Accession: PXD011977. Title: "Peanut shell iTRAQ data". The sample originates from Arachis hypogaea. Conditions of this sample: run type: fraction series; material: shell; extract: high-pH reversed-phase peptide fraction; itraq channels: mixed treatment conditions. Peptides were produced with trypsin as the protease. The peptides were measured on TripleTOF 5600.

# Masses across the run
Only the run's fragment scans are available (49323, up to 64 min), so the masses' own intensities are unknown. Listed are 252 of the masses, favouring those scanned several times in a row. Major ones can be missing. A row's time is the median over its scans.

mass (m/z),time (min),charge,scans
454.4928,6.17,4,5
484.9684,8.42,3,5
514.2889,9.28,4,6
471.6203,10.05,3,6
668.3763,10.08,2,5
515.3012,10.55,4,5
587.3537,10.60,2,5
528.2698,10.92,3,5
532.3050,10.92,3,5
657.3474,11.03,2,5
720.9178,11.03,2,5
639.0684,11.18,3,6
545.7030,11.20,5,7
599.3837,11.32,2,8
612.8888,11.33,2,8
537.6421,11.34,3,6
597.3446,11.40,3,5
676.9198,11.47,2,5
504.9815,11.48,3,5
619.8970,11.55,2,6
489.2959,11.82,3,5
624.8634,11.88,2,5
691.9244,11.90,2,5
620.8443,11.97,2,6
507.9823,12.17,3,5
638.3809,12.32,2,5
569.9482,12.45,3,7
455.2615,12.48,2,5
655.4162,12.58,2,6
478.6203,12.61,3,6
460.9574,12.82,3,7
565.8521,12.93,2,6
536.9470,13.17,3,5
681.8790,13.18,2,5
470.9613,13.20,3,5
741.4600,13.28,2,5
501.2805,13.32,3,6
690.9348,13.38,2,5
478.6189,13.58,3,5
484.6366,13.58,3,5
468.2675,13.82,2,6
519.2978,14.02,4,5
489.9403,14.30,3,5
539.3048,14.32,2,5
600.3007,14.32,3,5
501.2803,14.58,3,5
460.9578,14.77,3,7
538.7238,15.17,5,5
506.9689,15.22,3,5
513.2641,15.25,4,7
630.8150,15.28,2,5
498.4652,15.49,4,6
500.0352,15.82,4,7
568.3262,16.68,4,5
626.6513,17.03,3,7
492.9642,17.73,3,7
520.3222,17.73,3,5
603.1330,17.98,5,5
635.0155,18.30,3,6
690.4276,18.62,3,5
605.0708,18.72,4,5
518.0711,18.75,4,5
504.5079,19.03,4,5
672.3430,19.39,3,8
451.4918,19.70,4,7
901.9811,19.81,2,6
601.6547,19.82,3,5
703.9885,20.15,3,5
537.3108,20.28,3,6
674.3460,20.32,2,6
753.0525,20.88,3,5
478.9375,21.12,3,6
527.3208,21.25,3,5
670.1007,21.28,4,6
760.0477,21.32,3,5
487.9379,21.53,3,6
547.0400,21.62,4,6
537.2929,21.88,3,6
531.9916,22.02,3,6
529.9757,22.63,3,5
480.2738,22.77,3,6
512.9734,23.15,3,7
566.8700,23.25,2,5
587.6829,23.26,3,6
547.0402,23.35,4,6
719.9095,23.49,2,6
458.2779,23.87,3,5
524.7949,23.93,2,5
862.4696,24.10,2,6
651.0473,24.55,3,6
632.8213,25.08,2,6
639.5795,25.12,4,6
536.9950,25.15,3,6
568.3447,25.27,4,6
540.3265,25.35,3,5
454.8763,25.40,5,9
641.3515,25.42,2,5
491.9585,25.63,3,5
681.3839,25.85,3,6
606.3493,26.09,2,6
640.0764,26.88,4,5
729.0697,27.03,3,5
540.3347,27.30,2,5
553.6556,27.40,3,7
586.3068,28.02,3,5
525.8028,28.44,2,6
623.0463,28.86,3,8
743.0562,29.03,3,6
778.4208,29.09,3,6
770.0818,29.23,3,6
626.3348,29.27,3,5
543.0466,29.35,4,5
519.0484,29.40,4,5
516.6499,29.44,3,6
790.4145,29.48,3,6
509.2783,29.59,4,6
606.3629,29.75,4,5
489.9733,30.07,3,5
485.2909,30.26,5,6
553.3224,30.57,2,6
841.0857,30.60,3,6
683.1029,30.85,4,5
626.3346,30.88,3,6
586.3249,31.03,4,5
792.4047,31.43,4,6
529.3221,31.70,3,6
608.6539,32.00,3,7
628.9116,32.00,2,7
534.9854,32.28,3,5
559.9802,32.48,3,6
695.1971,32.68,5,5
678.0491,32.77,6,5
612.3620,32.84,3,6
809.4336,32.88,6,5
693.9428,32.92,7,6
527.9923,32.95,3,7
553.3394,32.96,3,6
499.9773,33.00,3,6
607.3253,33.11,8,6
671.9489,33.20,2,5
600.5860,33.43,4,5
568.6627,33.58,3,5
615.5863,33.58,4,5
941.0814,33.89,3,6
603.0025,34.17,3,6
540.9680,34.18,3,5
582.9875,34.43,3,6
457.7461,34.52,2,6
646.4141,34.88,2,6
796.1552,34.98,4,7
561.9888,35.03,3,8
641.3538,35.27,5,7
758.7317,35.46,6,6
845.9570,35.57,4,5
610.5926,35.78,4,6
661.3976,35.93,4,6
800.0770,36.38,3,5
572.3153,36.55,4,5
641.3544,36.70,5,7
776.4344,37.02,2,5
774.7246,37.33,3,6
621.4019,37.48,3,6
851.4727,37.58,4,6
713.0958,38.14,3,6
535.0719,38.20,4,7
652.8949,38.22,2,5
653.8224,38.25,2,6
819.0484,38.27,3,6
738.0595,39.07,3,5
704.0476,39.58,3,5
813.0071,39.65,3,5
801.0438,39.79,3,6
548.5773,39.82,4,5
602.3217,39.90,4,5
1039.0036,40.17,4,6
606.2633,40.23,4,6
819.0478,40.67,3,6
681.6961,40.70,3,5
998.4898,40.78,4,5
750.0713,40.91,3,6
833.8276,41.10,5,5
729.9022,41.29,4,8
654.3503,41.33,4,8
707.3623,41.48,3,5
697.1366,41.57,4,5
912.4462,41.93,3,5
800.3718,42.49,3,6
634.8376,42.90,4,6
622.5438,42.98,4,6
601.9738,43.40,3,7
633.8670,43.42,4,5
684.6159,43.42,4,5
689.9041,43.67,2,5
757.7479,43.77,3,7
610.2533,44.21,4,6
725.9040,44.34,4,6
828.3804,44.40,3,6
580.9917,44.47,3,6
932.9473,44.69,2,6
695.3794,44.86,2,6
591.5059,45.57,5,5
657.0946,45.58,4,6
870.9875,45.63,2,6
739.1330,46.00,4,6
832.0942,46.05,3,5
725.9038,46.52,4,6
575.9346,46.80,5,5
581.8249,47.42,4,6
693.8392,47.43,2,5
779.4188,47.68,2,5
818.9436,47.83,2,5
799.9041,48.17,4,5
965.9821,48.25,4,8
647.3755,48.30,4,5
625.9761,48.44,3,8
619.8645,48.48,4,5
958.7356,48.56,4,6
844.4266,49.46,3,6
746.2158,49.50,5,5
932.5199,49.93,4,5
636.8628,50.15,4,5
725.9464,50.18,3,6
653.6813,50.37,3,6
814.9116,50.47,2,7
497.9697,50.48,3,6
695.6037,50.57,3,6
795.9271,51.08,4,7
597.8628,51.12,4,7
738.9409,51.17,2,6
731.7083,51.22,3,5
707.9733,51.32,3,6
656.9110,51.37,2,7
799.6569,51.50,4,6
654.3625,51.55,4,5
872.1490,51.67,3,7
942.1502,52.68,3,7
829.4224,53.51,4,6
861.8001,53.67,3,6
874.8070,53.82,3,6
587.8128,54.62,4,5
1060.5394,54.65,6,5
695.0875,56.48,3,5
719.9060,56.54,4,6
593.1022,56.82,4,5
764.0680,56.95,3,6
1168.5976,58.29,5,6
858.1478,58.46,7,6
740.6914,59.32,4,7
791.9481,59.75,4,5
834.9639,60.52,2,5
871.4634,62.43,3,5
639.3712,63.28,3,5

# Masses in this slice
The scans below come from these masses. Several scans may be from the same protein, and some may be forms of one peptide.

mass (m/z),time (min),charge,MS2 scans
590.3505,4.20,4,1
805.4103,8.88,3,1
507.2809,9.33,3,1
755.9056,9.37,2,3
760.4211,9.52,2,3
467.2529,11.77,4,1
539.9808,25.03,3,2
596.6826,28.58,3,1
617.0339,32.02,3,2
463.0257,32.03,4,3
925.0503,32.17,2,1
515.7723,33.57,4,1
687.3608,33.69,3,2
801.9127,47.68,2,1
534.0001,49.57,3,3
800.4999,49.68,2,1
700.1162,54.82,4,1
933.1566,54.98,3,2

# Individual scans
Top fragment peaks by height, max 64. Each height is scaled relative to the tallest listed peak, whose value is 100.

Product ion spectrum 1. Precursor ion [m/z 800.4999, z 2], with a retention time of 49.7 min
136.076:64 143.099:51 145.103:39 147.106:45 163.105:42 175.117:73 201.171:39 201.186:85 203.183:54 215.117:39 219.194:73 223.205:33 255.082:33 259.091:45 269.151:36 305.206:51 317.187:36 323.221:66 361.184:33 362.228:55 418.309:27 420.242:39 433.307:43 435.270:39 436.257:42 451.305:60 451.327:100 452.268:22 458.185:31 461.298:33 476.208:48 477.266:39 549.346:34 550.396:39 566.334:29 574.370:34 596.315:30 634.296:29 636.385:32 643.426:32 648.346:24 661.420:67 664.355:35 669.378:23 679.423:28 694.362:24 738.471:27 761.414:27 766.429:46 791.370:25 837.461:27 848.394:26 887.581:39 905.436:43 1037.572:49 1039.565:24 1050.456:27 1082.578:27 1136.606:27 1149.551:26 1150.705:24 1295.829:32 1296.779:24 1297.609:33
Peptide call: [+304.2054]-GVISLIFDK[+304.2054]
Confidence in the match: 0.90
Peak annotations: 451.327 = y1, 566.334 = y2, 362.228 = b1, 461.298 = b2, 661.420 = b4, 887.581 = b6, 433.307 = a2

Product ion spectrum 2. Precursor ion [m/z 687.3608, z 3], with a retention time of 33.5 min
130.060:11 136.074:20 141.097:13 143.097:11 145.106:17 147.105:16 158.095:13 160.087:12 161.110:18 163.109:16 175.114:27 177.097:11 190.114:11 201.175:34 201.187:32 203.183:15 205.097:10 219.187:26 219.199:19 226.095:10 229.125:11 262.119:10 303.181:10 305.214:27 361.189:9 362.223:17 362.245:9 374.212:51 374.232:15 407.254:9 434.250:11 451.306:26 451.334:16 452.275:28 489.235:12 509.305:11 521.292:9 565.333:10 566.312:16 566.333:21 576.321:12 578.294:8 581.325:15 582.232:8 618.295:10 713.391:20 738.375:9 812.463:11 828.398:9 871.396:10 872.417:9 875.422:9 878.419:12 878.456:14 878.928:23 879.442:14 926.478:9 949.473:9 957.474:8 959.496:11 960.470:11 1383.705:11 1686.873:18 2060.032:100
Peptide call: [+304.2054]-GFGFVNFVNREDAQR
Confidence in the match: 0.99
Peak annotations: 303.181 = y2, 374.212 = y3, 489.235 = y4, 618.295 = y5, 509.305 = b2, 566.333 = b3, 713.391 = b4, 812.463 = b5, 1686.873 = b12, 879.442 = b13^2+, 158.095 = y1-NH3, 871.396 = y7-NH3, 305.214 = intact tag

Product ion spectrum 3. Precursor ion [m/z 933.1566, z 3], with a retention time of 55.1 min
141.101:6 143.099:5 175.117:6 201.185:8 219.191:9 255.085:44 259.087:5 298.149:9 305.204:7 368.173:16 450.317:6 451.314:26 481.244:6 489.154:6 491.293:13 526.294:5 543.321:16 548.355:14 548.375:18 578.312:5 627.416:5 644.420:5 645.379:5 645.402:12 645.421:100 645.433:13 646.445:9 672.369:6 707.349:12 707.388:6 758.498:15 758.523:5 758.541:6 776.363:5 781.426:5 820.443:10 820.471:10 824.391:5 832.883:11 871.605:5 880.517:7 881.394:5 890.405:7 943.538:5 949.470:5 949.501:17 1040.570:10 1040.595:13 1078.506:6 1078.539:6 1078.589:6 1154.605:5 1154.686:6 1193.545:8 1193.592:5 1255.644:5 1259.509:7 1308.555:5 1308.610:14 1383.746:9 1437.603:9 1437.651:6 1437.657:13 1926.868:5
Peptide call: [+304.2054]-WSELEEDDENLDFLLPPK[+304.2054]
Confidence in the match: 0.99
Peak annotations: 451.314 = y1, 548.375 = y2, 645.421 = y3, 758.498 = y4, 871.605 = y5, 491.293 = b1, 820.443 = b4, 949.501 = b5, 1078.539 = b6, 1193.545 = b7, 1308.610 = b8, 1437.651 = b9, 1926.868 = b13, 627.416 = y3-H2O

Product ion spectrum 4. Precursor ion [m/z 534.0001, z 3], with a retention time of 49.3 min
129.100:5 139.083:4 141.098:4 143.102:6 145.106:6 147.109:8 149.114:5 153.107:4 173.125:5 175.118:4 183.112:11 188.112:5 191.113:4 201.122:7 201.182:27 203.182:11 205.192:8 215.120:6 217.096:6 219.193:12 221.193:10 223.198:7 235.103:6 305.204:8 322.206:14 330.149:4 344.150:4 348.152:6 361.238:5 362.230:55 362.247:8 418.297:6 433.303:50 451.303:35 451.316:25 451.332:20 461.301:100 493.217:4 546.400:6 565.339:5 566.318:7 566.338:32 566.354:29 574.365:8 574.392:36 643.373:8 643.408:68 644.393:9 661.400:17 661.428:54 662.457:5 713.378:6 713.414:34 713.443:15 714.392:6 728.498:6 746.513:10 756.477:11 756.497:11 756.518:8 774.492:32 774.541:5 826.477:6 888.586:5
Same neutral mass as scan 1, at another charge and at about the same time. The peaks in common include that scan's b1, b2, b4, y1 and y2.
Peptide call: [+304.2054]-GVISLIFDK[+304.2054]
Confidence in the match: 0.99
Peak annotations: 451.316 = y1, 566.338 = y2, 713.414 = y3, 362.230 = b1, 461.301 = b2, 574.392 = b3, 661.428 = b4, 774.492 = b5, 643.408 = b4-H2O, 756.497 = b5-H2O, 433.303 = a2, 546.400 = a3, 183.112 = internal-IS-H2O, 201.122 = internal-IS

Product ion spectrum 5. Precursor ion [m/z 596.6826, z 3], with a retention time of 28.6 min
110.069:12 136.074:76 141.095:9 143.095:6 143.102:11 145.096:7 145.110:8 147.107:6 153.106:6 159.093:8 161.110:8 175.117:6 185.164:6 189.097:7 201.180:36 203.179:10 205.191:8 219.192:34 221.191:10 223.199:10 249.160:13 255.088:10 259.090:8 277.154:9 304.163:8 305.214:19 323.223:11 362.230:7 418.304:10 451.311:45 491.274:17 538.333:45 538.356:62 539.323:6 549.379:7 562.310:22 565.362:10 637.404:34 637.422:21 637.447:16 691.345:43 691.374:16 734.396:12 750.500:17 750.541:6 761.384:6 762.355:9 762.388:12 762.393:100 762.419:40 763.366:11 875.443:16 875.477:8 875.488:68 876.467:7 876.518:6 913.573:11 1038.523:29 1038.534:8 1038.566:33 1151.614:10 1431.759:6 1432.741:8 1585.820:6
Peptide call: [+304.2054]-GEAEAIYLVSK[+304.2054]
Confidence in the match: 0.99
Peak annotations: 451.311 = y1, 538.356 = y2, 637.422 = y3, 750.500 = y4, 913.573 = y5, 362.230 = b1, 491.274 = b2, 562.310 = b3, 691.345 = b4, 762.393 = b5, 875.477 = b6, 1038.534 = b7, 1151.614 = b8, 734.396 = a5, 136.074 = immonium Y

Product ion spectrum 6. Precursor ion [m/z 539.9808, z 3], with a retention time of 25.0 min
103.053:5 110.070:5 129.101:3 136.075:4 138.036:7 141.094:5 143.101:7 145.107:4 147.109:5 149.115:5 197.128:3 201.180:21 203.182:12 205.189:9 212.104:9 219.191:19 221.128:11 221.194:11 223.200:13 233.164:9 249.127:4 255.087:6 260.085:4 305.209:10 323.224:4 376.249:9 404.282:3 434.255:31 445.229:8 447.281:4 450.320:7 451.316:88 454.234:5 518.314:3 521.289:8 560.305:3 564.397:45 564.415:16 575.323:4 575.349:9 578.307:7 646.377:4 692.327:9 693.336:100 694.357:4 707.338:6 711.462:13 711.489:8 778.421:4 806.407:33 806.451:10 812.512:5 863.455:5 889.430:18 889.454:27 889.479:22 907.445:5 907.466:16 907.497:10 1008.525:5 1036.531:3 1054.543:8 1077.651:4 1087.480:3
Peptide call: [+304.2054]-ESGDLTFLK[+304.2054]
Confidence in the match: 0.99
Peak annotations: 451.316 = y1, 564.397 = y2, 711.462 = y3, 812.512 = y4, 434.255 = b1, 521.289 = b2, 578.307 = b3, 693.336 = b4, 806.407 = b5, 907.466 = b6, 1054.543 = b7, 560.305 = b3-H2O, 889.454 = b6-H2O, 1036.531 = b7-H2O, 778.421 = a5, 260.085 = internal-SGD

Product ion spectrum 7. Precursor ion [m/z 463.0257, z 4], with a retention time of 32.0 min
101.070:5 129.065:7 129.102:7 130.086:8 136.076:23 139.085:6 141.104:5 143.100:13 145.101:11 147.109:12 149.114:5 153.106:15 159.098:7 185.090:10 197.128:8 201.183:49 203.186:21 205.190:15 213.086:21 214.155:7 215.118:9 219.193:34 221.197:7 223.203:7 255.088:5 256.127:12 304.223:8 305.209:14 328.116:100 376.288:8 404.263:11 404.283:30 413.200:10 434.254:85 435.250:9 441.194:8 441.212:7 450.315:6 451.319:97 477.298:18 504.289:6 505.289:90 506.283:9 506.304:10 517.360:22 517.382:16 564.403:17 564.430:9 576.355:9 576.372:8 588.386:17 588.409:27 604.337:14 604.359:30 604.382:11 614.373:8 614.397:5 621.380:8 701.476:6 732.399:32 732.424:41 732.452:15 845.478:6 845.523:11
Peptide call: [+304.2054]-EAVQIPDDILK[+304.2054]
Confidence in the match: 0.99
Peak annotations: 451.319 = y1, 564.403 = y2, 434.254 = b1, 505.289 = b2, 604.359 = b3, 732.424 = b4, 614.373 = y8-H2O^2+, 477.298 = a2, 576.372 = a3, 328.116 = internal-PDD, 101.070 = immonium Q

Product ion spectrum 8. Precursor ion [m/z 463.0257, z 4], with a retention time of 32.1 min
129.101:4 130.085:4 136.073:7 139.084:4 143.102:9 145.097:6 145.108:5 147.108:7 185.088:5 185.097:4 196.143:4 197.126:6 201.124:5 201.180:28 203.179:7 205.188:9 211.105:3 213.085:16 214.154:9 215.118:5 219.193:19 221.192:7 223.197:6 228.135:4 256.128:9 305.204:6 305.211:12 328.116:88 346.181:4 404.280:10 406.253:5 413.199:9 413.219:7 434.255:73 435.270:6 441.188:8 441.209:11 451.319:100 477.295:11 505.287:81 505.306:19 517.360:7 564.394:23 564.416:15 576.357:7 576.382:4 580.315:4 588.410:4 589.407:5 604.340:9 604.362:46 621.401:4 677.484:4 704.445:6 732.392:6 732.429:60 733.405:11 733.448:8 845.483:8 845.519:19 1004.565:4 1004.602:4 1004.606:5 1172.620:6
The same precursor as scan 7 and at about the same time. Shared peaks include that scan's b1, b2, b3, b4, y1 and y2.
Peptide call: [+304.2054]-EAVQIPDDILK[+304.2054]
Confidence in the match: 0.99
Peak annotations: 451.319 = y1, 564.394 = y2, 677.484 = y3, 1004.602 = y6, 434.255 = b1, 505.287 = b2, 604.362 = b3, 732.429 = b4, 845.519 = b5, 1172.620 = b8, 406.253 = a1, 477.295 = a2, 576.357 = a3, 228.135 = internal-VQ, 328.116 = internal-PDD, 305.211 = intact tag

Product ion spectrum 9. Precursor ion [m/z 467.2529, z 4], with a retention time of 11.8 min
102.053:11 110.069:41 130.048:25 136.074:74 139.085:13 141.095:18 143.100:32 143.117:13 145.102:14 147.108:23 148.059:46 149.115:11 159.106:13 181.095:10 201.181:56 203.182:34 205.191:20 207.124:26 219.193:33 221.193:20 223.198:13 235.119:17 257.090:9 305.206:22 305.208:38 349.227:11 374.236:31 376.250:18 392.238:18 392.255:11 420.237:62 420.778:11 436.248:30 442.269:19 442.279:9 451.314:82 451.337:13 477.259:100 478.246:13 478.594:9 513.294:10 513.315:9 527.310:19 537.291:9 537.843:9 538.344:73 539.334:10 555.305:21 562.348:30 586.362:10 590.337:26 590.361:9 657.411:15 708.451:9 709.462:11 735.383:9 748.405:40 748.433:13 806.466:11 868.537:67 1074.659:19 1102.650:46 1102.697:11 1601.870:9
Peptide call: [+304.2054]-MK[+304.2054]PHMAEVSVE
Confidence in the match: 0.99
Peak annotations: 148.059 = y1, 436.248 = b1, 868.537 = b2, 1102.650 = b4, 478.594 = b7^3+, 130.048 = y1-H2O, 1601.870 = b9-H2O, 1074.659 = a4, 102.053 = immonium E, 110.069 = immonium H, 305.208 = intact tag

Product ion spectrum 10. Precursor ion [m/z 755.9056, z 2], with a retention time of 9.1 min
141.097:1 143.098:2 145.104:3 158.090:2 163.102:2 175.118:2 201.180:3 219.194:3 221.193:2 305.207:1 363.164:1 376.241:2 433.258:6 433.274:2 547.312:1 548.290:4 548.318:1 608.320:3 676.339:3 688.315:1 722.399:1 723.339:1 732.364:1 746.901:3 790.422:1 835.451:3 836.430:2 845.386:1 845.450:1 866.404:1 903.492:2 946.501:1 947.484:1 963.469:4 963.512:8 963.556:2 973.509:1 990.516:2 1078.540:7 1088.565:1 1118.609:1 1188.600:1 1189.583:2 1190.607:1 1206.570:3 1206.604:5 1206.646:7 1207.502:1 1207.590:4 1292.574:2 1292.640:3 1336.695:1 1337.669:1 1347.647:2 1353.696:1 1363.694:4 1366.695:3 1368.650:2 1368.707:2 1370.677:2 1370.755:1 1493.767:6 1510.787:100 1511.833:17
Peptide call: [+304.2054]-QDQLNSQFAR
Confidence in the match: 0.90
Peak annotations: 175.118 = y1, 608.320 = y5, 835.451 = y7, 963.512 = y8, 1078.540 = y9, 433.274 = b1, 903.492 = b5, 990.516 = b6, 1336.695 = b9, 158.090 = y1-NH3, 973.509 = b6-NH3, 746.901 = precursor-H2O^2+

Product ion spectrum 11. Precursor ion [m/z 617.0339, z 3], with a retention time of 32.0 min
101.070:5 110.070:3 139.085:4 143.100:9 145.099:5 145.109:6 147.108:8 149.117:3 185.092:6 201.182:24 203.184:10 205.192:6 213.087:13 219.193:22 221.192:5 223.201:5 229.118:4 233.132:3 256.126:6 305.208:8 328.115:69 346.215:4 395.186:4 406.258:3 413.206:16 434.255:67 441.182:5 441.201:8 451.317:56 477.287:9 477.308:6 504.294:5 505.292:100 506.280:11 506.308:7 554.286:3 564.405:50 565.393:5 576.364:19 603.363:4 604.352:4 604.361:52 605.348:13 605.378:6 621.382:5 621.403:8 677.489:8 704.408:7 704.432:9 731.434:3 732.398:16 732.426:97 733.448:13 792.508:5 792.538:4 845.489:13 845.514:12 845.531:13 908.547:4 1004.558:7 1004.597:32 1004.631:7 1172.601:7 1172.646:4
Same neutral mass as scan 7, at another charge and at about the same time. The peaks in common include that scan's b1, b2, b3, b4, y1 and y2.
Peptide call: [+304.2054]-EAVQIPDDILK[+304.2054]
Confidence in the match: 0.99
Peak annotations: 451.317 = y1, 564.405 = y2, 677.489 = y3, 792.508 = y4, 1004.597 = y6, 434.255 = b1, 505.292 = b2, 604.361 = b3, 732.426 = b4, 845.514 = b5, 1172.601 = b8, 406.258 = a1, 576.364 = a3, 185.092 = internal-PD-CO, 213.087 = internal-PD, 229.118 = internal-DI, 328.115 = internal-PDD, 441.201 = internal-IPDD, 554.286 = internal-PDDIL, 101.070 = immonium Q

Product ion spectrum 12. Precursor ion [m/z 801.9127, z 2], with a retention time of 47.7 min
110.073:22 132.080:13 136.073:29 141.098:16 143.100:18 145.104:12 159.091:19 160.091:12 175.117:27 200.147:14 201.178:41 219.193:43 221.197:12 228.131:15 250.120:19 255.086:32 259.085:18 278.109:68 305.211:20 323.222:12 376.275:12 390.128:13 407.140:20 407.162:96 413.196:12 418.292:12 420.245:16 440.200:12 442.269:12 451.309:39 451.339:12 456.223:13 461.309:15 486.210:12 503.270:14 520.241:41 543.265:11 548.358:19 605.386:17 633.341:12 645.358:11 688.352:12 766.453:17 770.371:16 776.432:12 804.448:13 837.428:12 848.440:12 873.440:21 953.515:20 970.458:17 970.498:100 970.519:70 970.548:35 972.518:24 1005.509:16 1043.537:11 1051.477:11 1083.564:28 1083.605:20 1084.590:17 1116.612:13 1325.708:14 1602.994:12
Peptide call: NYEIIPPMNWGIR
Confidence in the match: 0.99
Peak annotations: 175.117 = y1, 645.358 = y5, 873.440 = y7, 970.498 = y8, 1083.564 = y9, 1325.708 = y11, 278.109 = b2, 407.162 = b3, 520.241 = b4, 390.128 = b3-NH3, 250.120 = a2, 440.200 = internal-PPMN, 136.073 = immonium Y, 159.091 = immonium W

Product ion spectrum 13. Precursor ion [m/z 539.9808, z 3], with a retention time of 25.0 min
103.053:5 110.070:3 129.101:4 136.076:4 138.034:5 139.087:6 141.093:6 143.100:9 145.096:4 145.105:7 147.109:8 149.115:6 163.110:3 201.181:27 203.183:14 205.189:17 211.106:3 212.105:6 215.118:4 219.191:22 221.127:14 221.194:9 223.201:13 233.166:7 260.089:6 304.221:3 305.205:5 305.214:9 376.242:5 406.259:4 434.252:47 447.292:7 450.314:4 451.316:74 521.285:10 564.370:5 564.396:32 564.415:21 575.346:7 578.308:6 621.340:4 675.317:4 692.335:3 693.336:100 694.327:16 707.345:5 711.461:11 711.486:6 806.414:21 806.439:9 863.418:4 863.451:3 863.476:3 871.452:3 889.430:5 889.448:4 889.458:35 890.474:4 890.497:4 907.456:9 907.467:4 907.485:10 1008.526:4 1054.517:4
Same precursor as scan 6 and at about the same time. The peaks in common include scan 6's b2, b3, b4, b5, b6, y1, y2 and y3.
Peptide call: [+304.2054]-ESGDLTFLK[+304.2054]
Confidence in the match: 0.99
Peak annotations: 451.316 = y1, 564.396 = y2, 711.461 = y3, 434.252 = b1, 521.285 = b2, 578.308 = b3, 693.336 = b4, 806.414 = b5, 907.467 = b6, 1054.517 = b7, 675.317 = b4-H2O, 889.458 = b6-H2O, 406.259 = a1, 305.214 = intact tag

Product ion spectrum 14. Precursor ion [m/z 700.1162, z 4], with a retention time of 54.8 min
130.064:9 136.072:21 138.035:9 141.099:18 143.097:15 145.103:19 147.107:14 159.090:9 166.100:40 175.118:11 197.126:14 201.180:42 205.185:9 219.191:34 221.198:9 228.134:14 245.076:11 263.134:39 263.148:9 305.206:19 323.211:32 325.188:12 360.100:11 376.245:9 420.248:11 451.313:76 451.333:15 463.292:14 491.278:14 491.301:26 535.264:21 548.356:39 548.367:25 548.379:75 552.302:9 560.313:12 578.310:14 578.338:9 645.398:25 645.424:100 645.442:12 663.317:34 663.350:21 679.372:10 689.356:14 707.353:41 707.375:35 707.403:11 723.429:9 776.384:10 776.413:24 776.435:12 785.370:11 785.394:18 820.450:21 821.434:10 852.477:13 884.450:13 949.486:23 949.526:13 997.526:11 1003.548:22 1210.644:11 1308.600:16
Same neutral mass as scan 3, at another charge and at about the same time. The peaks in common include scan 3's b1, b4, b5, b8, y1, y2 and y3.
Peptide call: [+304.2054]-WSELEEDDENLDFLLPPK[+304.2054]
Confidence in the match: 0.90
Peak annotations: 451.313 = y1, 548.367 = y2, 645.424 = y3, 323.211 = y3^2+, 491.301 = b1, 707.375 = b3, 820.450 = b4, 949.486 = b5, 1308.600 = b8, 560.313 = b2-H2O, 689.356 = b3-H2O, 463.292 = a1, 679.372 = a3, 159.090 = immonium W
Further peaks fit a co-eluting peptide: [+304.2054]-DDQILNVLVTYTASSR, 3+, precursor 700.38. Ions: 175.118 = y1, 535.264 = b2, 776.413 = b4, 884.450 = y8, 997.526 = y9, 1210.644 = y11

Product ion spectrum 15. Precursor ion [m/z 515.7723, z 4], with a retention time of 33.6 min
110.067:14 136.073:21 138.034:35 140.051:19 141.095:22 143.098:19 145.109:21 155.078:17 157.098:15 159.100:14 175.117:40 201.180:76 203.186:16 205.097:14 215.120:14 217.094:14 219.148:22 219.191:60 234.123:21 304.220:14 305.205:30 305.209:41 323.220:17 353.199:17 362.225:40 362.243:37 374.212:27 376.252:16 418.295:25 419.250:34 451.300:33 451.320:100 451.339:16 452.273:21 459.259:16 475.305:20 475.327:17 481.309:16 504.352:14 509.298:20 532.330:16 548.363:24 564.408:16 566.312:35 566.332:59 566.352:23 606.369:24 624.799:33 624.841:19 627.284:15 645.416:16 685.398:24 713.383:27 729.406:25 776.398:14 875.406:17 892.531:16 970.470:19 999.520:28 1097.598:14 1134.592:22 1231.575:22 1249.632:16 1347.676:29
The same neutral mass as scan 2, at another charge and at about the same time. Recurring here: scan 2's b2, b3, b4 and y3.
Peptide call: [+304.2054]-GFGFVNFVNREDAQR
Confidence in the match: 0.90
Peak annotations: 175.117 = y1, 374.212 = y3, 624.799 = y10^2+, 1347.676 = y11, 776.398 = y13^2+, 362.225 = b1, 509.298 = b2, 566.332 = b3, 713.383 = b4, 970.470 = y8-NH3, 1231.575 = y10-NH3, 481.309 = a2, 305.209 = intact tag

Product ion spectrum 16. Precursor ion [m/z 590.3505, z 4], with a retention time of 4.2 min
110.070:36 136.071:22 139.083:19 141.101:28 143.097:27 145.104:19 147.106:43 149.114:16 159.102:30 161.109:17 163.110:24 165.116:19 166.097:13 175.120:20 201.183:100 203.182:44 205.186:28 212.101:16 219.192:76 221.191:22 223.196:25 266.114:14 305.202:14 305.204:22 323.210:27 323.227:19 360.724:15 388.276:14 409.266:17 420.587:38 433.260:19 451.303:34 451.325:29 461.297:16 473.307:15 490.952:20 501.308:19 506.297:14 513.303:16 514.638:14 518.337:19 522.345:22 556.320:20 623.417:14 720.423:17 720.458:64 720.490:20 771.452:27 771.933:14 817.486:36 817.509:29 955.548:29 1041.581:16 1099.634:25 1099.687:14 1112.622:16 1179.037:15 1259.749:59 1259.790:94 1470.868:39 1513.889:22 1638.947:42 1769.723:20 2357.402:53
Peptide call: [+304.2054]-GRPPK[+304.2054]DPNAPPTAK[+304.2054]
Confidence in the match: 0.55
Peak annotations: 451.325 = y1, 720.458 = y4, 817.509 = y5, 409.266 = y5^2+, 1099.634 = y8, 518.337 = b2, 1259.749 = b6, 420.587 = b6^3+, 1470.868 = b8, 490.952 = b8^3+, 771.452 = b9^2+, 514.638 = b9^3+, 1638.947 = b10, 501.308 = b2-NH3

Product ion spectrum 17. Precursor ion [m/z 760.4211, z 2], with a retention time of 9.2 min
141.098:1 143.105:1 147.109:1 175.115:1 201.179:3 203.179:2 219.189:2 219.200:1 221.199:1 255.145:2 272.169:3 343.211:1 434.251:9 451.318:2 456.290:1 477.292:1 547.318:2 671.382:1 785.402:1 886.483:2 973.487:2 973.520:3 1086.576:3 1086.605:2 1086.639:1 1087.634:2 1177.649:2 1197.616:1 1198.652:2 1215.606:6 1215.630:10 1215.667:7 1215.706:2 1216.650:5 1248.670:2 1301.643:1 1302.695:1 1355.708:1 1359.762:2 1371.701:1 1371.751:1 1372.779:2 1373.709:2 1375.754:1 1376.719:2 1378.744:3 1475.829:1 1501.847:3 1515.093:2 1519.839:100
Peptide call: [+304.2054]-ELSTNSQLAPR
Confidence in the match: 0.90
Peak annotations: 175.115 = y1, 272.169 = y2, 343.211 = y3, 456.290 = y4, 671.382 = y6, 886.483 = y8, 973.520 = y9, 1086.576 = y10, 434.251 = b1, 1177.649 = b8, 1248.670 = b9, 255.145 = y2-NH3, 1519.839 = precursor

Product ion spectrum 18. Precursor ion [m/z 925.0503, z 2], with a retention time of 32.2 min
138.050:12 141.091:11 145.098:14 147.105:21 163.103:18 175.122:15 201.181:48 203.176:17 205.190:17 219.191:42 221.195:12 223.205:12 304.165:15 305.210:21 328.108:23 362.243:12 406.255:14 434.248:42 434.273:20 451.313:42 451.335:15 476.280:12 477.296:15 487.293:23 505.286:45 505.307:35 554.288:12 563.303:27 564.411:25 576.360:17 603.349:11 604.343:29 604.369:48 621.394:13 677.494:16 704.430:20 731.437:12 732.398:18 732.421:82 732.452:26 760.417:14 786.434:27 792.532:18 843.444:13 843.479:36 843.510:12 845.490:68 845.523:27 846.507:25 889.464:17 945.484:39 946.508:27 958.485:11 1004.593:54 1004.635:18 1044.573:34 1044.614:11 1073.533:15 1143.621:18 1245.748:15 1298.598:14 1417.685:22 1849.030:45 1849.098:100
The same neutral mass as scan 11, in a different charge state and at about the same time. Shared peaks include that scan's b1, b2, b3, b4, y1, y2, y3 and y6.
Peptide call: [+304.2054]-EAVQIPDDILK[+304.2054]
Confidence in the match: 0.99
Peak annotations: 451.313 = y1, 564.411 = y2, 677.494 = y3, 1004.593 = y6, 1245.748 = y8, 434.248 = b1, 505.286 = b2, 604.369 = b3, 732.421 = b4, 845.490 = b5, 406.255 = a1, 477.296 = a2, 576.360 = a3, 704.430 = a4, 1849.098 = precursor

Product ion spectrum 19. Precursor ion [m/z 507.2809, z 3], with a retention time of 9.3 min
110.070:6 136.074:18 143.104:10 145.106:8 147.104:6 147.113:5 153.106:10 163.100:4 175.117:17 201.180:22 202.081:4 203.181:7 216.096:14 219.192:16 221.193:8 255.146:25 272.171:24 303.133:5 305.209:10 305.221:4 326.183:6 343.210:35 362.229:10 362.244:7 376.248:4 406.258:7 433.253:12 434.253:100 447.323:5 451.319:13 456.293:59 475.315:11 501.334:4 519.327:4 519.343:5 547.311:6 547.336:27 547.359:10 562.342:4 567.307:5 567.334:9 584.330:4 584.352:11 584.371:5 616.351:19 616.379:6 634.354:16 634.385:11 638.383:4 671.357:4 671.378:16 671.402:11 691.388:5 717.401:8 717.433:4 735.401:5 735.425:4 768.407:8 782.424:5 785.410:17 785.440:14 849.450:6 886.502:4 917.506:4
The same neutral mass as scan 17, in a different charge state and at about the same time. Shared peaks include scan 17's b1, y1, y2, y3, y4 and y6.
Peptide call: [+304.2054]-ELSTNSQLAPR
Confidence in the match: 0.99
Peak annotations: 175.117 = y1, 272.171 = y2, 343.210 = y3, 456.293 = y4, 584.352 = y5, 671.378 = y6, 785.440 = y7, 434.253 = b1, 547.336 = b2, 735.425 = b4, 849.450 = b5, 255.146 = y2-NH3, 326.183 = y3-NH3, 567.334 = y5-NH3, 768.407 = y7-NH3, 616.351 = b3-H2O, 717.401 = b4-H2O, 406.258 = a1, 519.343 = a2, 202.081 = internal-NS, 216.096 = internal-TN, 305.209 = intact tag

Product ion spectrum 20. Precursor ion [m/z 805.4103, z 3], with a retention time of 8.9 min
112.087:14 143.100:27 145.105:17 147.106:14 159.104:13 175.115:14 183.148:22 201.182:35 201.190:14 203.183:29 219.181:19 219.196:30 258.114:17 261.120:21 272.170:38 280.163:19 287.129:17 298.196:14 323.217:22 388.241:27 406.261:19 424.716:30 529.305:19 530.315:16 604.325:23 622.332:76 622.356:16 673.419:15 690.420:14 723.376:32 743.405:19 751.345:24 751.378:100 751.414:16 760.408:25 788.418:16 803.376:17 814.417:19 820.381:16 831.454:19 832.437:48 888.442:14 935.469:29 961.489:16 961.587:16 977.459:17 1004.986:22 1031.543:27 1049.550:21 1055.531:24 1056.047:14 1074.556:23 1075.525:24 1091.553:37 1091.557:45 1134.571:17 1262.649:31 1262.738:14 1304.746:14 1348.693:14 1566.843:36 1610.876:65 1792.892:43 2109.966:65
Peptide call: [+304.2054]-TTDEPLSSTSPYASSTGRPR
Confidence in the match: 0.90
Peak annotations: 272.170 = y2, 760.408 = y7, 831.454 = y8, 1091.557 = y10, 832.437 = y16^2+, 1792.892 = y17, 1004.986 = y19^2+, 406.261 = b1, 622.332 = b3, 751.378 = b4, 814.417 = y8-NH3, 888.442 = y17-NH3^2+, 604.325 = b3-H2O, 112.087 = immonium R-NH3

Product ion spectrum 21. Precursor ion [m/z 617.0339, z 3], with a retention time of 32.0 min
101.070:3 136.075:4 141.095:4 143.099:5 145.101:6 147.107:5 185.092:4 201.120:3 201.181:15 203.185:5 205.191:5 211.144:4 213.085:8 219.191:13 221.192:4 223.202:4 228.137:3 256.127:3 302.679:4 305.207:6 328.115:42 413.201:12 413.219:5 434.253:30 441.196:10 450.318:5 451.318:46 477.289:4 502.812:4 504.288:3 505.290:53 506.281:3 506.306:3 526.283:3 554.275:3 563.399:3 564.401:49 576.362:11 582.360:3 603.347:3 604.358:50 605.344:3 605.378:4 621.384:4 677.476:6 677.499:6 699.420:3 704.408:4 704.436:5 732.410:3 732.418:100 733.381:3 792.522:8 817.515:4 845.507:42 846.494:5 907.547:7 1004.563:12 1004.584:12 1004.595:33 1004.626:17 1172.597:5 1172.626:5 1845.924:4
Same precursor as scan 11 and at about the same time. Shared peaks include that scan's b4, b5, b8, y1, y2, y3, y4 and y6.
Peptide call: [+304.2054]-EAVQIPDDILK[+304.2054]
Confidence in the match: 0.99
Peak annotations: 451.318 = y1, 564.401 = y2, 677.476 = y3, 792.522 = y4, 907.547 = y5, 1004.595 = y6, 434.253 = b1, 505.290 = b2, 604.358 = b3, 732.418 = b4, 845.507 = b5, 1172.597 = b8, 699.420 = y10-H2O^2+, 477.289 = a2, 576.362 = a3, 185.092 = internal-PD-CO, 211.144 = internal-IP, 213.085 = internal-PD, 328.115 = internal-PDD, 441.196 = internal-IPDD, 101.070 = immonium Q

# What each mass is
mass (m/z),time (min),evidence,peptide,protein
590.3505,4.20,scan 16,[+304.2054]-GRPPK[+304.2054]DPNAPPTAK[+304.2054] (uncertain),"H15 domain-containing protein (A0A445DQF1), if the peptide is right"
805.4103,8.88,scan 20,[+304.2054]-TTDEPLSSTSPYASSTGRPR,H15 domain-containing protein (A0A445DQF1)
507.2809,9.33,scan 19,[+304.2054]-ELSTNSQLAPR,MI domain-containing protein (A0A445EN38)
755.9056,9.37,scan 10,[+304.2054]-QDQLNSQFAR,MI domain-containing protein (A0A445EN38)
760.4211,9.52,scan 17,[+304.2054]-ELSTNSQLAPR,MI domain-containing protein (A0A445EN38)
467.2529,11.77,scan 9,[+304.2054]-MK[+304.2054]PHMAEVSVE,H15 domain-containing protein (A0A445DQF1)
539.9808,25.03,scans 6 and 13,[+304.2054]-ESGDLTFLK[+304.2054],H15 domain-containing protein (A0A445DQF1)
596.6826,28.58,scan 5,[+304.2054]-GEAEAIYLVSK[+304.2054],Band 7 domain-containing protein (A0A445ABT8)
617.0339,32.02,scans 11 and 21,[+304.2054]-EAVQIPDDILK[+304.2054],MI domain-containing protein (A0A445EN38)
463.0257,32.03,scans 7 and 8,[+304.2054]-EAVQIPDDILK[+304.2054],MI domain-containing protein (A0A445EN38)
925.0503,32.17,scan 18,[+304.2054]-EAVQIPDDILK[+304.2054],MI domain-containing protein (A0A445EN38)
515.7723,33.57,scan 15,[+304.2054]-GFGFVNFVNREDAQR,Eukaryotic translation initiation factor 3 subunit G (A0A445E903)
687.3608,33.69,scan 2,[+304.2054]-GFGFVNFVNREDAQR,Eukaryotic translation initiation factor 3 subunit G (A0A445E903)
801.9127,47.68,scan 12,NYEIIPPMNWGIR,Band 7 domain-containing protein (A0A445ABT8)
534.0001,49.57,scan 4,[+304.2054]-GVISLIFDK[+304.2054],MI domain-containing protein (A0A445EN38)
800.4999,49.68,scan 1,[+304.2054]-GVISLIFDK[+304.2054],MI domain-containing protein (A0A445EN38)
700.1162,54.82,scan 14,[+304.2054]-WSELEEDDENLDFLLPPK[+304.2054],Eukaryotic translation initiation factor 3 subunit G (A0A445E903)
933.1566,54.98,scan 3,[+304.2054]-WSELEEDDENLDFLLPPK[+304.2054],Eukaryotic translation initiation factor 3 subunit G (A0A445E903)

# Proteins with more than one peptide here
- Scans 1, 4, 7, 8, 10, 11, 17, 18, 19 and 21: 4 peptides of MI domain-containing protein (Ahy_A01g001384, A0A445EN38). These scans cover residues 91-101, 179-188, 259-267 and 425-435 of its 801 residues.
- Scans 2, 3, 14 and 15: 2 peptides of Eukaryotic translation initiation factor 3 subunit G (Ahy_A02g006011, A0A445E903). These scans cover residues 8-25 and 245-259 of its 284 residues.
- Scans 5 and 12: 2 peptides of Band 7 domain-containing protein (Ahy_B02g057434, A0A445ABT8). These scans cover residues 57-69 and 272-282 of its 395 residues.
- Scans 6, 9, 13 and 20: 3 peptides of H15 domain-containing protein (Ahy_A03g011320, A0A445DQF1). These scans cover residues 186-194, 262-281 and 287-297 of its 297 residues. Scan 16 may belong here too.